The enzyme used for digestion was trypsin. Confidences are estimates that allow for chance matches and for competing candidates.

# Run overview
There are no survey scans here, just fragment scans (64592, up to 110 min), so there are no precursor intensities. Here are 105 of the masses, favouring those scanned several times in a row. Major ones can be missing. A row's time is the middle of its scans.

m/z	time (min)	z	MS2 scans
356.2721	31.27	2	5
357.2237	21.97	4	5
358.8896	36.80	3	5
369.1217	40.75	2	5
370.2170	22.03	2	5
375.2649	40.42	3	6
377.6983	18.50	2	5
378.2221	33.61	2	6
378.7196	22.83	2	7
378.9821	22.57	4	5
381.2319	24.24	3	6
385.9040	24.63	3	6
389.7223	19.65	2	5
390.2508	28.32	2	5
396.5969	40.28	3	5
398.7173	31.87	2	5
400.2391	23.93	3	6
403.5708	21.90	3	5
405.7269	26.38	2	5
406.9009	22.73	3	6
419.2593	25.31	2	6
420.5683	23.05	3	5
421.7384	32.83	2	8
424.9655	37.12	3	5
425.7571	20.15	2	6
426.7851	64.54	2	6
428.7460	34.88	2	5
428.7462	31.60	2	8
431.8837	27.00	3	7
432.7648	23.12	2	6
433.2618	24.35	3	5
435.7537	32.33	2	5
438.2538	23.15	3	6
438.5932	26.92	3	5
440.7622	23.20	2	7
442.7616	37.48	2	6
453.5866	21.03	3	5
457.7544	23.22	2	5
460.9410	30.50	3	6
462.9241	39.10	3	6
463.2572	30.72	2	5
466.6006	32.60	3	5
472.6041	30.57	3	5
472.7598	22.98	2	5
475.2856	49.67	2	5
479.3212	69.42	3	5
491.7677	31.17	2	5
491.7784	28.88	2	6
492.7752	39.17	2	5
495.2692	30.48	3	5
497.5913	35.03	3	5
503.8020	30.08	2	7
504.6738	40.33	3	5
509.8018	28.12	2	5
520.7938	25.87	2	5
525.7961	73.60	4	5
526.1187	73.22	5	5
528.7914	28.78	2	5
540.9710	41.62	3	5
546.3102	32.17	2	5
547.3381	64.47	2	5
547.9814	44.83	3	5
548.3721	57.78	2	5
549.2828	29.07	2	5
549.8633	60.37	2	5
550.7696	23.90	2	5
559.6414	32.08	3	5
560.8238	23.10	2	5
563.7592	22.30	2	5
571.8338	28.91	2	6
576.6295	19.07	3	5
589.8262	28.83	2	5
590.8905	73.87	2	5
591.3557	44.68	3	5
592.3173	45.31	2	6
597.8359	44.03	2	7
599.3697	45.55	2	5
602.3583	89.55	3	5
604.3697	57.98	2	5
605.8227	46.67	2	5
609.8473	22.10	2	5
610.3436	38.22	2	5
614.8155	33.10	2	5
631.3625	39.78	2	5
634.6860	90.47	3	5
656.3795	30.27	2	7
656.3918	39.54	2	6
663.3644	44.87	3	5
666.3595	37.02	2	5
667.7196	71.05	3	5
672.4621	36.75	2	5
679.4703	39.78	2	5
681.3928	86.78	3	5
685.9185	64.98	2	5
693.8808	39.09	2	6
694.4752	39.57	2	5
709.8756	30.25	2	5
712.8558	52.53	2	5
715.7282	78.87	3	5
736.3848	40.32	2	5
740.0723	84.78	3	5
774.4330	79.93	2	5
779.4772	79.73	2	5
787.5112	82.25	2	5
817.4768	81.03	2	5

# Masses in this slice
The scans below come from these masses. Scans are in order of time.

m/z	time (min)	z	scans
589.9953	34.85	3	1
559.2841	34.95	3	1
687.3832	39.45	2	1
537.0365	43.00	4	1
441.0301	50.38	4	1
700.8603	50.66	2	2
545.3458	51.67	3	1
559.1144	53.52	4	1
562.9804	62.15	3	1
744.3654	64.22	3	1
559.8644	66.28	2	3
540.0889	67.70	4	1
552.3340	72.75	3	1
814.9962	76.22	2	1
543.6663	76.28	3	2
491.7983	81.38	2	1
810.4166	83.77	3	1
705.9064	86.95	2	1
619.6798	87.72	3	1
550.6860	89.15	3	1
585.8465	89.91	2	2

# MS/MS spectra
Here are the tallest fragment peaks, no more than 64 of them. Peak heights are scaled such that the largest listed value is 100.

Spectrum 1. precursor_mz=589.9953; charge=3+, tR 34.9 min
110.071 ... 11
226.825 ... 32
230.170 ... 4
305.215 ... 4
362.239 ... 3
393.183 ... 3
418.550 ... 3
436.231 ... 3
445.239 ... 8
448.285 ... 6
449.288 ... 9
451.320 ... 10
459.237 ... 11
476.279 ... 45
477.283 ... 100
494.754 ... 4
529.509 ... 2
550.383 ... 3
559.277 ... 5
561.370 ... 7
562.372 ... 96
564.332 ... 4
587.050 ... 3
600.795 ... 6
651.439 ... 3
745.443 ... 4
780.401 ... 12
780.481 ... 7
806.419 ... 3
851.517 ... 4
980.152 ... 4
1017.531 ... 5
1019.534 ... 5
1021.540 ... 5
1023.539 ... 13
Ranking:
1. [+304.2071]-TGTTN[+0.9840]HAETVK[+304.2071]: 95%
Fragment ions:
110.071 → imm(H)
305.215 → whole tag
451.320 → y1
459.237 → b6(2+)
494.754 → b7(2+)
550.383 → y2
559.277 → b8(2+)
564.332 → b3
600.795 → b9-H2O(2+)
651.439 → y3
780.401 → b5
780.481 → y4
851.517 → y5

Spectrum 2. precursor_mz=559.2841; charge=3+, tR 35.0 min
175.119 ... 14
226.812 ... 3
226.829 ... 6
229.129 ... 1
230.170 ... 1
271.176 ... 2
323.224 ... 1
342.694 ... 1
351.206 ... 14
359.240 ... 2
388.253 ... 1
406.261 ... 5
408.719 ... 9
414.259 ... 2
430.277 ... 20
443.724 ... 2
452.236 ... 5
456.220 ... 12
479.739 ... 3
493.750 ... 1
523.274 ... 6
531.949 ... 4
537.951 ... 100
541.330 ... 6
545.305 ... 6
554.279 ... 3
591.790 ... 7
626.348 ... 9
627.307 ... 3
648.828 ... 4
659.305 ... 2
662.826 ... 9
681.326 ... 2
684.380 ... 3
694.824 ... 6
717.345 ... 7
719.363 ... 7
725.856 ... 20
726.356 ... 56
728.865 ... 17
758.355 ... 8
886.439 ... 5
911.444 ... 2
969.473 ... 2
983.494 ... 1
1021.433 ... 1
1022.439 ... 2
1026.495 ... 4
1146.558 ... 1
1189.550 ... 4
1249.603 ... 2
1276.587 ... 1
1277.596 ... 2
Ranking:
1. [+304.2071]-TYGM[+15.9949]SDRDAALR: 99%
Fragment ions:
175.119 → y1
271.176 → y2-NH3
342.694 → y6-NH3(2+)
351.206 → y6(2+)
359.240 → y3
406.261 → b1
408.719 → y7(2+)
430.277 → y4
443.724 → y8-NH3(2+)
452.236 → y8(2+)
537.951 → precursor-CH4SO(3+)
541.330 → a2
545.305 → y5
626.348 → b3
659.305 → b9(2+)
684.380 → y6-NH3
694.824 → b10(2+)
886.439 → y8-NH3
911.444 → b6-CH4SO

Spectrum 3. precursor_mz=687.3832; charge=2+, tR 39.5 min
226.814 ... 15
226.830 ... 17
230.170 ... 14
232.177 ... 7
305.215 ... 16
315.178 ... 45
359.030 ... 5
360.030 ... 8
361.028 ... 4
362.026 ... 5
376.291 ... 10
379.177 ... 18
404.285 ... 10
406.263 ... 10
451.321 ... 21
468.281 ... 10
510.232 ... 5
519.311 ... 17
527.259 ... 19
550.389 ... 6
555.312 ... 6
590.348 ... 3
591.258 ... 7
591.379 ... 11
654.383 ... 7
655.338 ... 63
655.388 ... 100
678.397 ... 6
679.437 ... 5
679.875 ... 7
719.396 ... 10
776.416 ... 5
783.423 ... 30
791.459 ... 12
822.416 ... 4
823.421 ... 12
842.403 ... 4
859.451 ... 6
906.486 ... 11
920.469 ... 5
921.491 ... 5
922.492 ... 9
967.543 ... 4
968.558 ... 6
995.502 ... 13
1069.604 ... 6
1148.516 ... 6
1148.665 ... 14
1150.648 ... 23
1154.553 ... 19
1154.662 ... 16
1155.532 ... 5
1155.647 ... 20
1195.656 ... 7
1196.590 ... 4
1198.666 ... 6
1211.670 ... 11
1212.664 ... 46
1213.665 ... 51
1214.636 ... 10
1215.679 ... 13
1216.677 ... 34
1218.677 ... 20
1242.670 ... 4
Ranking:
1. [+304.2071]-VDAEGM[+15.9949]K[+304.2071]: 99%
Fragment ions:
305.215 → whole tag
376.291 → a1
404.285 → b1
451.321 → y1
519.311 → b2
590.348 → b3
591.379 → y3-CH4SO
655.388 → y3
719.396 → b4
776.416 → b5
791.459 → y5-CH4SO
859.451 → b6-CH4SO
906.486 → y6-CH4SO

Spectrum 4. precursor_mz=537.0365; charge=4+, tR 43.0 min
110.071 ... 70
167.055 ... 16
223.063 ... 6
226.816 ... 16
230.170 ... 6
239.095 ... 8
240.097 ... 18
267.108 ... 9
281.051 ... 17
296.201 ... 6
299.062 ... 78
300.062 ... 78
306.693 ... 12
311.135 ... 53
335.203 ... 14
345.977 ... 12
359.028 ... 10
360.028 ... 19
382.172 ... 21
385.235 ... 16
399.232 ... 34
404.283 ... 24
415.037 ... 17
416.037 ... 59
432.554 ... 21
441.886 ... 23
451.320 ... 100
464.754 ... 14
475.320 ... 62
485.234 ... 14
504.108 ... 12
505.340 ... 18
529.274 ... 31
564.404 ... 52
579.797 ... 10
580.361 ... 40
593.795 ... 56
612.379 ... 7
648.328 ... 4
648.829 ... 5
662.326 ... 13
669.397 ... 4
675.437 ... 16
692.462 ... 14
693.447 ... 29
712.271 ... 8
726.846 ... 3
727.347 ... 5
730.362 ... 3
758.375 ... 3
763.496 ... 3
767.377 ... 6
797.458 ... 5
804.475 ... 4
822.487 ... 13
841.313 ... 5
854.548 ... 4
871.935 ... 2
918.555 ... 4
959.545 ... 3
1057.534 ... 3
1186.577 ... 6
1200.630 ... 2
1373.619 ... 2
Ranking:
1. [+304.2071]-VAHGQMEEHELEK[+304.2071]: 98%
Fragment ions:
110.071 → imm(H)
267.108 → int EH
306.693 → b3(2+)
335.203 → b4(2+)
399.232 → b5(2+)
404.283 → b1
441.886 → b9(3+)
451.320 → y1
464.754 → b6(2+)
475.320 → b2
529.274 → b7(2+)
580.361 → y2
593.795 → b8(2+)
612.379 → b3
662.326 → b9(2+)
669.397 → b4
675.437 → y3-H2O
693.447 → y3
726.846 → b10(2+)
727.347 → b10(2+)+i
730.362 → y9-NH3(2+)
758.375 → y10-H2O(2+)
767.377 → y10(2+)
797.458 → b5
804.475 → y4-H2O
822.487 → y4
959.545 → y5
1057.534 → b7
1186.577 → b8

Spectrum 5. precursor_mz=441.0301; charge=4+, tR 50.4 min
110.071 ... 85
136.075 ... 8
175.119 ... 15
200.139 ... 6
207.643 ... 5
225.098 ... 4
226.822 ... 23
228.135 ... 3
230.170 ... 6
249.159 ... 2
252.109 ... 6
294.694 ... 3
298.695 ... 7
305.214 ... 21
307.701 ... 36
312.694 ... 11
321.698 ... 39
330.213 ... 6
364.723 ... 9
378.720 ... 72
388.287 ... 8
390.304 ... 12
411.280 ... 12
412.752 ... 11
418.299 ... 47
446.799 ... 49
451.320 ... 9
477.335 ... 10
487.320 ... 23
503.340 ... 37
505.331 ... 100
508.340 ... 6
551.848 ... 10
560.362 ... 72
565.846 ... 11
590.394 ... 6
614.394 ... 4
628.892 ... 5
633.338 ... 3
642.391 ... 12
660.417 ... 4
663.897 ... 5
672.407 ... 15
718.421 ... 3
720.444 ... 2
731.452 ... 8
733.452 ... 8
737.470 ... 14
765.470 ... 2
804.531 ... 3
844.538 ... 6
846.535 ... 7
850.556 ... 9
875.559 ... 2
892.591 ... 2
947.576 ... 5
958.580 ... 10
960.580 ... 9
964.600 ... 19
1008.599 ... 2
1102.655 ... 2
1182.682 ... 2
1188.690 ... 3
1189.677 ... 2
Ranking:
1. [+304.2071]-LSHNIATLK[+304.2071]R: 99%
Fragment ions:
110.071 → imm(H)
175.119 → y1
200.139 → int NI-CO
225.098 → int SH
228.135 → int NI
252.109 → int HN
305.214 → whole tag
312.694 → b3-H2O(2+)
321.698 → b3(2+)
378.720 → b4(2+)
390.304 → a1
411.280 → y4(2+)
418.299 → b1
446.799 → y5(2+)
477.335 → a2
487.320 → b2-H2O
503.340 → y6(2+)
505.331 → b2
551.848 → y7-NH3(2+)
560.362 → y7(2+)
590.394 → y2-NH3
614.394 → a3
628.892 → y8(2+)
642.391 → b3
663.897 → y9-NH3(2+)
672.407 → y9(2+)
804.531 → y4-NH3
875.559 → y5-NH3
892.591 → y5

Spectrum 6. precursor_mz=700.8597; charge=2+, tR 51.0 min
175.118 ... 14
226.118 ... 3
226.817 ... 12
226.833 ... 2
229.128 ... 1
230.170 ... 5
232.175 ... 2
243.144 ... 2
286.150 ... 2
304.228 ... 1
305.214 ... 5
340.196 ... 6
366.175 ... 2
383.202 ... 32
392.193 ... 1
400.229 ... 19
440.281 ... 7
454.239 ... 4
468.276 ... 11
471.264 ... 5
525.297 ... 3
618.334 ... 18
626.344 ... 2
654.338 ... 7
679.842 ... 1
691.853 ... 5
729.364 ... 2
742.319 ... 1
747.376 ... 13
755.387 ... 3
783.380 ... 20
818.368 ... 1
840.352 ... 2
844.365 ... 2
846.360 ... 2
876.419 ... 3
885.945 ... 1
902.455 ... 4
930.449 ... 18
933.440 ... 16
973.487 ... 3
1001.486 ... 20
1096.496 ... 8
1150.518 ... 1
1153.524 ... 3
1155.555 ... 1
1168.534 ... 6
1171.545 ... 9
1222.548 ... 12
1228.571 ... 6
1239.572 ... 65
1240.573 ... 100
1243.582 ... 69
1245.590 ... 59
Ranking:
1. [+304.2071]-YGEEFAPGAR: 99%
Fragment ions:
175.118 → y1
226.118 → int APG
229.128 → y2-NH3
286.150 → y3-NH3
305.214 → whole tag
383.202 → y4-NH3
400.229 → y4
440.281 → a1
454.239 → y5-NH3
468.276 → b1
471.264 → y5
525.297 → b2
618.334 → y6
626.344 → a3
654.338 → b3
691.853 → precursor-H2O(2+)
729.364 → y7-H2O
747.376 → y7
755.387 → a4
783.380 → b4
876.419 → y8
902.455 → a5
930.449 → b5
933.440 → y9
973.487 → a6
1001.486 → b6
1155.555 → b8

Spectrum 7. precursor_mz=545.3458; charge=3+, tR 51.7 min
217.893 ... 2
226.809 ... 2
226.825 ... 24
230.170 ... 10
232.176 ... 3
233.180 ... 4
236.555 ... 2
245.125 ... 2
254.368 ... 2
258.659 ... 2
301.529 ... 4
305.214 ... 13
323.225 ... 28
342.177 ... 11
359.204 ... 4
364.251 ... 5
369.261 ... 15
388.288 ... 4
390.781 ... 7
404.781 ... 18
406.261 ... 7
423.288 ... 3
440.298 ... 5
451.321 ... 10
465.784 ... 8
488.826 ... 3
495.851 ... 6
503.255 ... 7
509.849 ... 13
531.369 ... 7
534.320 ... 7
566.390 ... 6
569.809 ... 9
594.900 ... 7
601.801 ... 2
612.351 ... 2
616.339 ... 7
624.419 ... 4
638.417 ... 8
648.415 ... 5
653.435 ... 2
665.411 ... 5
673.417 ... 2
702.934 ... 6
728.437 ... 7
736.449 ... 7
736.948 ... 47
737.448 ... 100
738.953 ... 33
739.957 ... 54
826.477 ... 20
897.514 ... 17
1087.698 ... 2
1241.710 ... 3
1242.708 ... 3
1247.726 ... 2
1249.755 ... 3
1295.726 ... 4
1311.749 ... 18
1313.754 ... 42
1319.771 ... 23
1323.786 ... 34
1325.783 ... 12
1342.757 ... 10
Ranking:
1. [+304.2071]-K[+304.2071]APLLGSPSR: 99%
Fragment ions:
245.125 → y2-NH3
305.214 → whole tag
342.177 → y3-NH3
359.204 → y3
369.261 → b1(2+)
404.781 → b2(2+)
503.255 → y5
509.849 → b4(2+)
566.390 → b5(2+)
594.900 → b6(2+)
616.339 → y6
638.417 → b7(2+)
826.477 → y8
897.514 → y9

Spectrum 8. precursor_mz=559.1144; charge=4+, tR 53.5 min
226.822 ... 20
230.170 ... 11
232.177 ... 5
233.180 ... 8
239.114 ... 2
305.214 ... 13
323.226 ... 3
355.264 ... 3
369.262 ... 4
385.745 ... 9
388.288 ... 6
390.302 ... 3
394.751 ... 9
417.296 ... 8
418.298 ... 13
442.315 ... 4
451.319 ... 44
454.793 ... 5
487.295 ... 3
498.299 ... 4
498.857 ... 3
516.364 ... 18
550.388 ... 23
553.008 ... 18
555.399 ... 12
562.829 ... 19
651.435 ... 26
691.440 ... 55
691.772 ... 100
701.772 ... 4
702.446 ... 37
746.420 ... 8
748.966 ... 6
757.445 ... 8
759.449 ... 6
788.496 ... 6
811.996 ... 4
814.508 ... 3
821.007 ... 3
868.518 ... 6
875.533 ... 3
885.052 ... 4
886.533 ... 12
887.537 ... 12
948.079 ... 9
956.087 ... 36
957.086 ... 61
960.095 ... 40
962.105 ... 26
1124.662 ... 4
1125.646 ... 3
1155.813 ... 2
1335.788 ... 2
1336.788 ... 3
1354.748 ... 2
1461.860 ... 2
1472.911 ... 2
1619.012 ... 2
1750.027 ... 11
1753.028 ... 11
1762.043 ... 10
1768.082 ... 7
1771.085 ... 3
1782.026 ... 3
Ranking:
1. [+304.2071]-K[+304.2071]GNTDLLK[+304.2071]K[+304.2071]: 90%
Fragment ions:
305.214 → whole tag
369.262 → b1(2+)
442.315 → y2(2+)
451.319 → y1
454.793 → b3(2+)
498.857 → y3(2+)
555.399 → y4(2+)
562.829 → b5(2+)
748.966 → y8(2+)
1124.662 → b5
Probable second peptide in the scan: [+304.2071]-ILGNPSHTVK[+304.2071] [z=3] - y2 550.388, y3 651.435, b4 702.446, y4 788.496, y5 875.533, b6 886.533

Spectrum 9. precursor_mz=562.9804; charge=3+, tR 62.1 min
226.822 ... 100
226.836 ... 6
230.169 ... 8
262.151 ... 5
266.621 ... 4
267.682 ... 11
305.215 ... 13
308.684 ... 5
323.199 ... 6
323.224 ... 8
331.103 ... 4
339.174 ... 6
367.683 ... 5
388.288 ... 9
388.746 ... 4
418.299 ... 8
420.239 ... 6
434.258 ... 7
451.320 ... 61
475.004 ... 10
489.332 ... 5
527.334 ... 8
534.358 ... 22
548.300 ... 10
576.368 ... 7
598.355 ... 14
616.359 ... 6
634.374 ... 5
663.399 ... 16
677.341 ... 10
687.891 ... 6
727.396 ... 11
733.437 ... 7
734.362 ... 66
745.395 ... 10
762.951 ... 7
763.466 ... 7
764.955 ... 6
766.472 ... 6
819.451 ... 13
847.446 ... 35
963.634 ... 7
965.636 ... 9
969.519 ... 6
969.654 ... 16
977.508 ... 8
Ranking:
1. [+304.2071]-DGAEGLLEM[+15.9949]K[+304.2071]: 99%
Fragment ions:
305.215 → whole tag
420.239 → b1
451.320 → y1
534.358 → y2-CH4SO
548.300 → b3
598.355 → y2
663.399 → y3-CH4SO
677.341 → b4
727.396 → y3
734.362 → b5
819.451 → a6
847.446 → b6

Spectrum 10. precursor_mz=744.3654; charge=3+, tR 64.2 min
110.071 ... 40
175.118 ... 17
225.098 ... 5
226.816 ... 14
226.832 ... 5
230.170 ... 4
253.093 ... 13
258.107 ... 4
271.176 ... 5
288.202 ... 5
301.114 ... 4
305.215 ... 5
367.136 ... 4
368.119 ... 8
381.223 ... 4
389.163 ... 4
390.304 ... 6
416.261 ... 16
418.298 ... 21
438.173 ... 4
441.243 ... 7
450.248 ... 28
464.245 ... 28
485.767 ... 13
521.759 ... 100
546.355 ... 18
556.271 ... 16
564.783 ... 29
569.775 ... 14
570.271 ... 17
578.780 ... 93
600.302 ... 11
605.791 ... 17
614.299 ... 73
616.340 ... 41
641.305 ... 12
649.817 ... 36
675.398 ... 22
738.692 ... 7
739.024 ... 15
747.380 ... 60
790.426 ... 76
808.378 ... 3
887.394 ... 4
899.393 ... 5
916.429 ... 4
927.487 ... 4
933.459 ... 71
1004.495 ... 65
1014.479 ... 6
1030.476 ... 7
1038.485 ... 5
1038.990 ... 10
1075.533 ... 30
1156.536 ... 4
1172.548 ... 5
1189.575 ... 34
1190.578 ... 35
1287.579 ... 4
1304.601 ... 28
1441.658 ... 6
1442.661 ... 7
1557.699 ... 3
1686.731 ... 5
Ranking:
1. [+304.2071]-LQEDHDNAAWMAEQLR: 99%
Fragment ions:
110.071 → imm(H)
175.118 → y1
225.098 → int DH-CO
253.093 → int DH
258.107 → int QE
271.176 → y2-NH3
288.202 → y2
301.114 → int DNA
305.215 → whole tag
367.136 → int HDN
368.119 → int DHD
389.163 → int AWM
390.304 → a1
416.261 → y3
418.298 → b1
438.173 → int HDNA
464.245 → b5(2+)
521.759 → b6(2+)
546.355 → b2
569.775 → b7-H2O(2+)
570.271 → b7-NH3(2+)
578.780 → b7(2+)
605.791 → b8-NH3(2+)
614.299 → b8(2+)
616.340 → y5
641.305 → b9-NH3(2+)
649.817 → b9(2+)
675.398 → b3
738.692 → precursor-NH3(3+)
739.024 → precursor-NH3(3+)+i
747.380 → y6
790.426 → b4
808.378 → b11(2+)
916.429 → y7-NH3
927.487 → b5
933.459 → y7
1004.495 → y8
1075.533 → y9
1172.548 → y10-NH3
1189.575 → y10
1190.578 → y10+i
1287.579 → y11-NH3
1304.601 → y11
1441.658 → y12
1442.661 → y12+i

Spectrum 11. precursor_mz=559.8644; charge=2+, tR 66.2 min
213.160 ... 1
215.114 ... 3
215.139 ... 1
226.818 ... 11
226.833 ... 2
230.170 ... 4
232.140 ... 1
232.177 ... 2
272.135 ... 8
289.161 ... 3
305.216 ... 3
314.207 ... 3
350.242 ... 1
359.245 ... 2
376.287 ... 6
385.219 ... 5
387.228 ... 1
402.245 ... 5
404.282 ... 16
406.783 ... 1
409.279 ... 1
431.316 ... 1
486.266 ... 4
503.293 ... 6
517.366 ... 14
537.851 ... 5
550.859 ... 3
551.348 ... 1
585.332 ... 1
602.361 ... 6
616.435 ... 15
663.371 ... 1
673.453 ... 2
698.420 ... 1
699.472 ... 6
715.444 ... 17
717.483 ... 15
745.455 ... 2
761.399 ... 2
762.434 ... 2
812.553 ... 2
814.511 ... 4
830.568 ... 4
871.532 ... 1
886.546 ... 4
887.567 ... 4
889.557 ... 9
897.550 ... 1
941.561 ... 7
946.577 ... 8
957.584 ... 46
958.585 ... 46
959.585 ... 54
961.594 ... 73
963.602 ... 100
Ranking:
1. [+304.2071]-VLVTLGGR: 99%
Fragment ions:
215.114 → y2-NH3
232.140 → y2
272.135 → y3-NH3
289.161 → y3
305.216 → whole tag
314.207 → int LVT
376.287 → a1
385.219 → y4-NH3
402.245 → y4
404.282 → b1
486.266 → y5-NH3
503.293 → y5
517.366 → b2
550.859 → precursor-H2O(2+)
551.348 → precursor-NH3(2+)
585.332 → y6-NH3
602.361 → y6
616.435 → b3
698.420 → y7-NH3
699.472 → b4-H2O
715.444 → y7
717.483 → b4
812.553 → b5-H2O
830.568 → b5

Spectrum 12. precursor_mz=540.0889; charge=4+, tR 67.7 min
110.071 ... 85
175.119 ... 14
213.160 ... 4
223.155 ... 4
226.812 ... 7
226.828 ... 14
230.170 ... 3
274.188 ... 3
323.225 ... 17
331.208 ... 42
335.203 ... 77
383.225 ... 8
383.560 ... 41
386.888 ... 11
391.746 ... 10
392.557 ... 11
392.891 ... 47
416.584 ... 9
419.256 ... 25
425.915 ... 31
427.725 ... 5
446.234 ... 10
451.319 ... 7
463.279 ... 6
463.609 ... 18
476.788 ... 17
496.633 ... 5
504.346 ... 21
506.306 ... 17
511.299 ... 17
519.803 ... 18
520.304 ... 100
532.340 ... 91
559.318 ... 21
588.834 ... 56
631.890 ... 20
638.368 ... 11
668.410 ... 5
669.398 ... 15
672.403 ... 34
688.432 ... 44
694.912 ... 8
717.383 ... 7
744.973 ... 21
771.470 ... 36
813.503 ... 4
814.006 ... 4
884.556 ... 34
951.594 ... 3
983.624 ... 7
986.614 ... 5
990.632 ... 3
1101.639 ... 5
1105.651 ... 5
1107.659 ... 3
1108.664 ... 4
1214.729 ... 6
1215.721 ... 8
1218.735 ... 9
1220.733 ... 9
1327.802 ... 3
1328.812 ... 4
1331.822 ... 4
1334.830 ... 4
Ranking:
1. [+304.2071]-GGIHIIDLQK[+304.2071]TVVR: 99%
Fragment ions:
110.071 → imm(H)
175.119 → y1
274.188 → y2
335.203 → b4(2+)
391.746 → b5(2+)
419.256 → b2
504.346 → a3
532.340 → b3
631.890 → y8(2+)
669.398 → b4
688.432 → y9(2+)
744.973 → y10(2+)
813.503 → y11(2+)
814.006 → y11(2+)+i

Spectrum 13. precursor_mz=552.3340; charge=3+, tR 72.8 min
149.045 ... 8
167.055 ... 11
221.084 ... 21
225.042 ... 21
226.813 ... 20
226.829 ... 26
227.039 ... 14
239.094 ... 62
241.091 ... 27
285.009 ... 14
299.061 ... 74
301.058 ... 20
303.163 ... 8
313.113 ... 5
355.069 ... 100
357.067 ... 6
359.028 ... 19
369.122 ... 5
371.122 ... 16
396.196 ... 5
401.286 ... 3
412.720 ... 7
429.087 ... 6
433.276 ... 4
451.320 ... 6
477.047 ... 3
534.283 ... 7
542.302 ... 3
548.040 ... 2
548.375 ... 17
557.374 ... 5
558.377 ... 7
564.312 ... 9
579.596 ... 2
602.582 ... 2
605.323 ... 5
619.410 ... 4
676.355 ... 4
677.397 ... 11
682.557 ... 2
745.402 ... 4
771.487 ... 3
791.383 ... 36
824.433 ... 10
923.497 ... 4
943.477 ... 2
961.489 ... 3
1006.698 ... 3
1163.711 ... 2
Ranking:
1. [+304.2071]-QMIM[+15.9949]VLAPK[+304.2071]: 90%
Fragment ions:
433.276 → b1
451.320 → y1
548.375 → y2
564.312 → b2
619.410 → y3
677.397 → b3
824.433 → b4
923.497 → b5

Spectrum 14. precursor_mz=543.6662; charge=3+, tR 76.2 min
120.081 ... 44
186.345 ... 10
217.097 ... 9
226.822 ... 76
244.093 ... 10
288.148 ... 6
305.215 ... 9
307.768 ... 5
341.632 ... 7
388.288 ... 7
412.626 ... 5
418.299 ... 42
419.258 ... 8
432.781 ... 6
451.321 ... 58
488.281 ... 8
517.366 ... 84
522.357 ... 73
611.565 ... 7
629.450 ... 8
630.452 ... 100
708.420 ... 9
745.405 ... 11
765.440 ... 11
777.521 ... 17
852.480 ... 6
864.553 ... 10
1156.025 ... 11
Ranking:
1. [+304.2071]-IVIFSGGEAK[+304.2071]: 99%
Fragment ions:
120.081 → imm(F)
244.093 → int GGE
305.215 → whole tag
418.299 → b1
451.321 → y1
517.366 → b2
522.357 → y2
630.452 → b3
708.420 → y4
765.440 → y5
777.521 → b4
852.480 → y6
864.553 → b5

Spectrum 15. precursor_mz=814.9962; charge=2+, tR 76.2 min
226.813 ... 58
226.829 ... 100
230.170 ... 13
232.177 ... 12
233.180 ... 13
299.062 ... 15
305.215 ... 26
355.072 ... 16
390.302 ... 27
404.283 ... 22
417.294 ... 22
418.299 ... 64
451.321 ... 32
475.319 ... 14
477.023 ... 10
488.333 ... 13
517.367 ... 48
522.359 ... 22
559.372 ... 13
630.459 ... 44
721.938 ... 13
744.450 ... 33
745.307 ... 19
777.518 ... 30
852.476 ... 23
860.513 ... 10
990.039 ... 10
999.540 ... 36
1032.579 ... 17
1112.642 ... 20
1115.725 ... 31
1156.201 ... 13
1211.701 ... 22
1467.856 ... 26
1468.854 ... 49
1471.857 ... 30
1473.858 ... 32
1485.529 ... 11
The same neutral mass as scan 14, at another charge and at about the same time. The peaks in common include scan 14's b1, b2, b3, b4, y1, y2 and y6.
Ranking:
1. [+304.2071]-IVIFSGGEAK[+304.2071]: 99%
Fragment ions:
305.215 → whole tag
390.302 → a1
418.299 → b1
451.321 → y1
517.367 → b2
522.359 → y2
630.459 → b3
777.518 → b4
852.476 → y6
999.540 → y7
1112.642 → y8
1211.701 → y9

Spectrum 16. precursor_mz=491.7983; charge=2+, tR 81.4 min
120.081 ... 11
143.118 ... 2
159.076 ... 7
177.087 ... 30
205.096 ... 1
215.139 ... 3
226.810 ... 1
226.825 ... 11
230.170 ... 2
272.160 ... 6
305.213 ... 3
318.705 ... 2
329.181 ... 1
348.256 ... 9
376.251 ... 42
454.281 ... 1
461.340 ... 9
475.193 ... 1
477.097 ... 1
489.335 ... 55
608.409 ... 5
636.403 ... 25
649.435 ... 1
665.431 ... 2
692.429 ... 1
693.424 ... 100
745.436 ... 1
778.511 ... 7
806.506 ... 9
Ranking:
1. [+304.2071]-AIFGITG: 75%
2. something else: 25%
Fragment ions:
120.081 → imm(F)
159.076 → y2-H2O
177.087 → y2
205.096 → int FG
215.139 → int IT
272.160 → y3-H2O
305.213 → whole tag
329.181 → y4-H2O
348.256 → a1
376.251 → b1
461.340 → a2
489.335 → b2
608.409 → a3
636.403 → b3
665.431 → a4
693.424 → b4
778.511 → a5
806.506 → b5

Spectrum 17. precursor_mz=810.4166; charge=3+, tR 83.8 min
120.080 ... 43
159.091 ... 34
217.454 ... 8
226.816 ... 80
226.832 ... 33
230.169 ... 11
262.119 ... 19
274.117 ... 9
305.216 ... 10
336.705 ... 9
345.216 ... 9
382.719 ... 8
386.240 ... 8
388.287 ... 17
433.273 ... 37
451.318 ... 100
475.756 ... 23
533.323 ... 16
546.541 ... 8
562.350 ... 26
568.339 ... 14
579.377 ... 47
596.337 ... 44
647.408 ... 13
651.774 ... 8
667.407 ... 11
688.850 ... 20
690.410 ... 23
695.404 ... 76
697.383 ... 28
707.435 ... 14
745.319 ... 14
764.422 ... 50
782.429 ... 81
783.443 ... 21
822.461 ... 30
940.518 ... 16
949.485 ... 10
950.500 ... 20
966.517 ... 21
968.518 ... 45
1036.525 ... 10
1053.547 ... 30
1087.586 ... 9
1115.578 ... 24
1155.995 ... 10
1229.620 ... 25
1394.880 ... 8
Ranking:
1. [+304.2071]-QYVSWFNFSGSDQQK[+304.2071]: 99%
Fragment ions:
120.080 → imm(F)
159.091 → imm(W)
262.119 → int FN
274.117 → int SW
305.216 → whole tag
433.273 → b1
451.318 → y1
562.350 → y2-NH3
568.339 → a2
579.377 → y2
596.337 → b2
667.407 → a3
690.410 → y3-NH3
695.404 → b3
707.435 → y3
764.422 → b4-H2O
782.429 → b4
822.461 → y4
940.518 → a5
949.485 → y6-NH3
950.500 → b5-H2O
966.517 → y6
968.518 → b5
1036.525 → y7-NH3
1053.547 → y7
1087.586 → a6
1115.578 → b6
1229.620 → b7

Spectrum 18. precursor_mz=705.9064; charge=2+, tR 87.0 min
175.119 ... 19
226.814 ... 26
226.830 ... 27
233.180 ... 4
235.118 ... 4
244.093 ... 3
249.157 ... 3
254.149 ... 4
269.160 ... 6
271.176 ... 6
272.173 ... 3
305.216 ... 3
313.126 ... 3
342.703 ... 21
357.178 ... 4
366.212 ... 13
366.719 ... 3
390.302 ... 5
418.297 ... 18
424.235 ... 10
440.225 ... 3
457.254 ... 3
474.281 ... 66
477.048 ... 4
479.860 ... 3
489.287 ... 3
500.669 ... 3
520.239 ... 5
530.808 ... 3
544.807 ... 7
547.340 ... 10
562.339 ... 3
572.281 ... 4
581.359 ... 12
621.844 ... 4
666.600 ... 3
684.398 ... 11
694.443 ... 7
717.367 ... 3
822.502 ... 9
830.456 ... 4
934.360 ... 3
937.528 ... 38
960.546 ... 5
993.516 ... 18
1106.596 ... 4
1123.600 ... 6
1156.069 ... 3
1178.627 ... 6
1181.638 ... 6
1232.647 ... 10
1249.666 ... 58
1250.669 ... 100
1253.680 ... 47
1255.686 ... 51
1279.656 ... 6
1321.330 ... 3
Ranking:
1. [+304.2071]-LYLQDWLR: 99%
Fragment ions:
175.119 → y1
271.176 → y2-NH3
305.216 → whole tag
357.178 → int LQD
390.302 → a1
418.297 → b1
457.254 → y3-NH3
474.281 → y3
520.239 → int YLQD
572.281 → y4-NH3
581.359 → b2
694.443 → b3
717.367 → y5
822.502 → b4
830.456 → y6
937.528 → b5
993.516 → y7
1123.600 → b6

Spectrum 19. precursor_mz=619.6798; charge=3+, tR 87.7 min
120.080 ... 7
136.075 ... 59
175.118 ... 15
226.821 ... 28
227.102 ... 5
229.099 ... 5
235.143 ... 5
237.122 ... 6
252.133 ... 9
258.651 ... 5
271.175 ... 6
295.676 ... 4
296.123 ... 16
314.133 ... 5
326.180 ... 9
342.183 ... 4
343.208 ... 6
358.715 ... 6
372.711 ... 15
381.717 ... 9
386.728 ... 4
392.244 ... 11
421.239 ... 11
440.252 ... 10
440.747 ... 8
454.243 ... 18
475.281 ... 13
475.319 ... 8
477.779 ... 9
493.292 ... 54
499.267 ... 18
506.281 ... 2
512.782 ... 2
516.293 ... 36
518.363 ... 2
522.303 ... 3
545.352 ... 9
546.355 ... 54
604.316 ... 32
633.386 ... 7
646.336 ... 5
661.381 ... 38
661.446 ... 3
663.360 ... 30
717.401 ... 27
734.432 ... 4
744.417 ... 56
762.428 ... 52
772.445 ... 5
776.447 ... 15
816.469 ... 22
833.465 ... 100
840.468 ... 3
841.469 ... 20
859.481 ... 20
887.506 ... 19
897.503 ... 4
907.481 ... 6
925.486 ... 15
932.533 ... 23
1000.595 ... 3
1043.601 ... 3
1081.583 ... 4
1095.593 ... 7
Ranking:
1. [+304.2071]-STPATYVGLFPMIR: 99%
Fragment ions:
120.080 → imm(F)
136.075 → imm(Y)
175.118 → y1
229.099 → int PM
258.651 → y4(2+)
271.175 → y2-NH3
342.183 → int PMI
392.244 → b1
475.281 → b2-H2O
493.292 → b2
499.267 → y4-NH3
516.293 → y4
633.386 → a4
646.336 → y5-NH3
661.381 → b4
663.360 → y5
734.432 → a5
744.417 → b5-H2O
762.428 → b5
776.447 → y6
833.465 → y7
907.481 → b6-H2O
925.486 → b6
932.533 → y8
1081.583 → b8
1095.593 → y9

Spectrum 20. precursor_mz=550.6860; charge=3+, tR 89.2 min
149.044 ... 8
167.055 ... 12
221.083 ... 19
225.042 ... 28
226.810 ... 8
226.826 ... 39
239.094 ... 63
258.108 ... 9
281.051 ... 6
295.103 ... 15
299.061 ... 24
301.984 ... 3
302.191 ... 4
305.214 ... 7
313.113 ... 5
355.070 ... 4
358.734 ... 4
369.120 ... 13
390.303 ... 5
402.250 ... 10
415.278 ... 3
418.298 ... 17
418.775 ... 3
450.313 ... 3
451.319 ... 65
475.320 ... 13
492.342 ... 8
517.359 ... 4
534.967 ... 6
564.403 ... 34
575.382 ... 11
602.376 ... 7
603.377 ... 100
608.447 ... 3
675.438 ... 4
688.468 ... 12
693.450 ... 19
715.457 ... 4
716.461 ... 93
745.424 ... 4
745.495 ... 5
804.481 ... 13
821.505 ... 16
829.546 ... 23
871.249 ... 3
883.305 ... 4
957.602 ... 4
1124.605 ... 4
Ranking:
1. [+304.2071]-IGQLLQELK[+304.2071]: 99%
Fragment ions:
258.108 → int QE
305.214 → whole tag
390.303 → a1
402.250 → y4-H2O(2+)
418.298 → b1
451.319 → y1
475.320 → b2
564.403 → y2
575.382 → a3
603.377 → b3
675.438 → y3-H2O
688.468 → a4
693.450 → y3
716.461 → b4
804.481 → y4-NH3
821.505 → y4
829.546 → b5
957.602 → b6

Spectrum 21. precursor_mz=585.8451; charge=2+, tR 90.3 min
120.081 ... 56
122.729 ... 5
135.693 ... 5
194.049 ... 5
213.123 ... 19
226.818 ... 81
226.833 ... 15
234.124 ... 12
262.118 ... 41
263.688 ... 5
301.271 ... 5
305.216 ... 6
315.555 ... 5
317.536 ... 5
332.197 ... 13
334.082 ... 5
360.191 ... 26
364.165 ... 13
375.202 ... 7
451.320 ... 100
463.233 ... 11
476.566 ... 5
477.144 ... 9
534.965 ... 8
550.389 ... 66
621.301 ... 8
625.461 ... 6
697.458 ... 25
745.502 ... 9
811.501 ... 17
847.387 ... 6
Ranking:
1. [+42.0106]-GLFNFVK[+304.2071]: 99%
Fragment ions:
120.081 → imm(F)
213.123 → b2
234.124 → int FN-CO
262.118 → int FN
305.216 → whole tag
332.197 → a3
360.191 → b3
375.202 → int LFN
451.320 → y1
550.389 → y2
621.301 → b5
697.458 → y3
811.501 → y4

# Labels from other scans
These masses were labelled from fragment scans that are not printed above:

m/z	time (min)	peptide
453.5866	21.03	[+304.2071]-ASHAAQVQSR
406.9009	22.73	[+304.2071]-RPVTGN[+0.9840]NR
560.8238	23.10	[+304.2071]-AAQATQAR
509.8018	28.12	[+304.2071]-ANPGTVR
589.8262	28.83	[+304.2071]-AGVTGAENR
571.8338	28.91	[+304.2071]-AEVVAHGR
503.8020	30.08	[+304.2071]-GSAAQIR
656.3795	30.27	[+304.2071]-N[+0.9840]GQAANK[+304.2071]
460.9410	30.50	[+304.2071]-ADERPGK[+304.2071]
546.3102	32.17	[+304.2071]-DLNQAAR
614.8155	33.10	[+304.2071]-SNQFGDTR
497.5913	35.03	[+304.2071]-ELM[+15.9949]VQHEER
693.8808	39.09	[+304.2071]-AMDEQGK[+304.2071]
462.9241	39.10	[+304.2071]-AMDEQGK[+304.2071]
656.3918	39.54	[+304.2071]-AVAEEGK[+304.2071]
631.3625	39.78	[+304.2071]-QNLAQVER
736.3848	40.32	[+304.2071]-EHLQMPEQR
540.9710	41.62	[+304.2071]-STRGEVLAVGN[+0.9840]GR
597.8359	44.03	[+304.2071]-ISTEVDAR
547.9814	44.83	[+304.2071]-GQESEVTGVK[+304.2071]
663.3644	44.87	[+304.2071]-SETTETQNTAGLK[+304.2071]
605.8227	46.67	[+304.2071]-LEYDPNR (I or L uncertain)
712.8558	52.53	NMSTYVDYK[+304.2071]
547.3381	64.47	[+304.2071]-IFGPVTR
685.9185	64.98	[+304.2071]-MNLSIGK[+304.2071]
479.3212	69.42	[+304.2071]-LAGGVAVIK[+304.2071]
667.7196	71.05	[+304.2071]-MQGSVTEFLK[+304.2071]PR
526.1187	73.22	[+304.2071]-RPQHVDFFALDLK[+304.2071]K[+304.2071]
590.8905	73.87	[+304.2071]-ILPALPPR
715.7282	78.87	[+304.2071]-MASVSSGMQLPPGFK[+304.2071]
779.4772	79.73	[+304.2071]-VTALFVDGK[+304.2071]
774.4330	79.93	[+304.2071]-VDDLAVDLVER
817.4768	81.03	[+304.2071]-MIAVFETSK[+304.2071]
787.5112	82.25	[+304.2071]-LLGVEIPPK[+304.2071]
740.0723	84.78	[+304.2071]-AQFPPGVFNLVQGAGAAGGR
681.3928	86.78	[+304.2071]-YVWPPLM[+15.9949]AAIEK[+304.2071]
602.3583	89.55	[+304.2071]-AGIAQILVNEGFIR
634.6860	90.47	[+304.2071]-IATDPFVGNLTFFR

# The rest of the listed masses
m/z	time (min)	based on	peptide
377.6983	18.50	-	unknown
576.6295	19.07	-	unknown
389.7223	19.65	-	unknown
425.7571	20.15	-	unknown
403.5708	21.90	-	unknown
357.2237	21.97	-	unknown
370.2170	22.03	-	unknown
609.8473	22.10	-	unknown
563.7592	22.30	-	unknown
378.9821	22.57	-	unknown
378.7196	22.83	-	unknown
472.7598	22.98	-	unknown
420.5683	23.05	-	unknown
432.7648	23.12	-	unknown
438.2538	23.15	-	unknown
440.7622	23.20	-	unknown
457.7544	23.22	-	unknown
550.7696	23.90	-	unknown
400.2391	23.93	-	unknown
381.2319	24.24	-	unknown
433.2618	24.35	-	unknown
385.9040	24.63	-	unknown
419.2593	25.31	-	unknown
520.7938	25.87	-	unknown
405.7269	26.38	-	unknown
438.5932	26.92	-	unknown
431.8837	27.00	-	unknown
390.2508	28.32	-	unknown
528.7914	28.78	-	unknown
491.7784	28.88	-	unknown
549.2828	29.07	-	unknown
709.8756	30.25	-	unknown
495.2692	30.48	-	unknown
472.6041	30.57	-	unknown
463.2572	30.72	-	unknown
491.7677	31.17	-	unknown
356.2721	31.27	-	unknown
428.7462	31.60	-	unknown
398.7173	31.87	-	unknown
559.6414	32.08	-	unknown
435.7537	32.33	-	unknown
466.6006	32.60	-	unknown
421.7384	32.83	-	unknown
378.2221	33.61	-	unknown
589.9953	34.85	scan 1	[+304.2071]-TGTTN[+0.9840]HAETVK[+304.2071]
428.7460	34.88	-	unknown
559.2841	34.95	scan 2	[+304.2071]-TYGM[+15.9949]SDRDAALR
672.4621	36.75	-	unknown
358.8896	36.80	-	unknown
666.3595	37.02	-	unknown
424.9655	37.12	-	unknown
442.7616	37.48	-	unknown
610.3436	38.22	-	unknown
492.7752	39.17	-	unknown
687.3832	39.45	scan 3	[+304.2071]-VDAEGM[+15.9949]K[+304.2071]
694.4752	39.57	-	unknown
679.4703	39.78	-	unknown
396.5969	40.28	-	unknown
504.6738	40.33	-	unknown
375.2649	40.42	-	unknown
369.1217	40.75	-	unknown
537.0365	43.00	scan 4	[+304.2071]-VAHGQMEEHELEK[+304.2071]
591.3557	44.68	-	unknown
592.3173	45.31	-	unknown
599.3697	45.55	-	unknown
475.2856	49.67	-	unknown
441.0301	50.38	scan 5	[+304.2071]-LSHNIATLK[+304.2071]R
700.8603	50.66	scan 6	[+304.2071]-YGEEFAPGAR
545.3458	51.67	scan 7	[+304.2071]-K[+304.2071]APLLGSPSR
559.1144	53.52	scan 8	[+304.2071]-K[+304.2071]GNTDLLK[+304.2071]K[+304.2071]
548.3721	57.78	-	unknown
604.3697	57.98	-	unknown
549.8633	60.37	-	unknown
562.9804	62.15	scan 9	[+304.2071]-DGAEGLLEM[+15.9949]K[+304.2071]
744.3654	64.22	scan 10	[+304.2071]-LQEDHDNAAWMAEQLR
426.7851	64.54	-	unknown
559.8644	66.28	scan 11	[+304.2071]-VLVTLGGR
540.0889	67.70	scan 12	[+304.2071]-GGIHIIDLQK[+304.2071]TVVR
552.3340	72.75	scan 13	[+304.2071]-QMIM[+15.9949]VLAPK[+304.2071]
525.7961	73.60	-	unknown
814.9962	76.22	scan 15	[+304.2071]-IVIFSGGEAK[+304.2071]
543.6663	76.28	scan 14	[+304.2071]-IVIFSGGEAK[+304.2071]
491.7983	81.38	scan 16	[+304.2071]-AIFGITG (uncertain)
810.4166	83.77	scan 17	[+304.2071]-QYVSWFNFSGSDQQK[+304.2071]
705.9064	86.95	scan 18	[+304.2071]-LYLQDWLR
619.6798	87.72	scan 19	[+304.2071]-STPATYVGLFPMIR
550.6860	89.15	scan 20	[+304.2071]-IGQLLQELK[+304.2071]
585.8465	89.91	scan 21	[+42.0106]-GLFNFVK[+304.2071]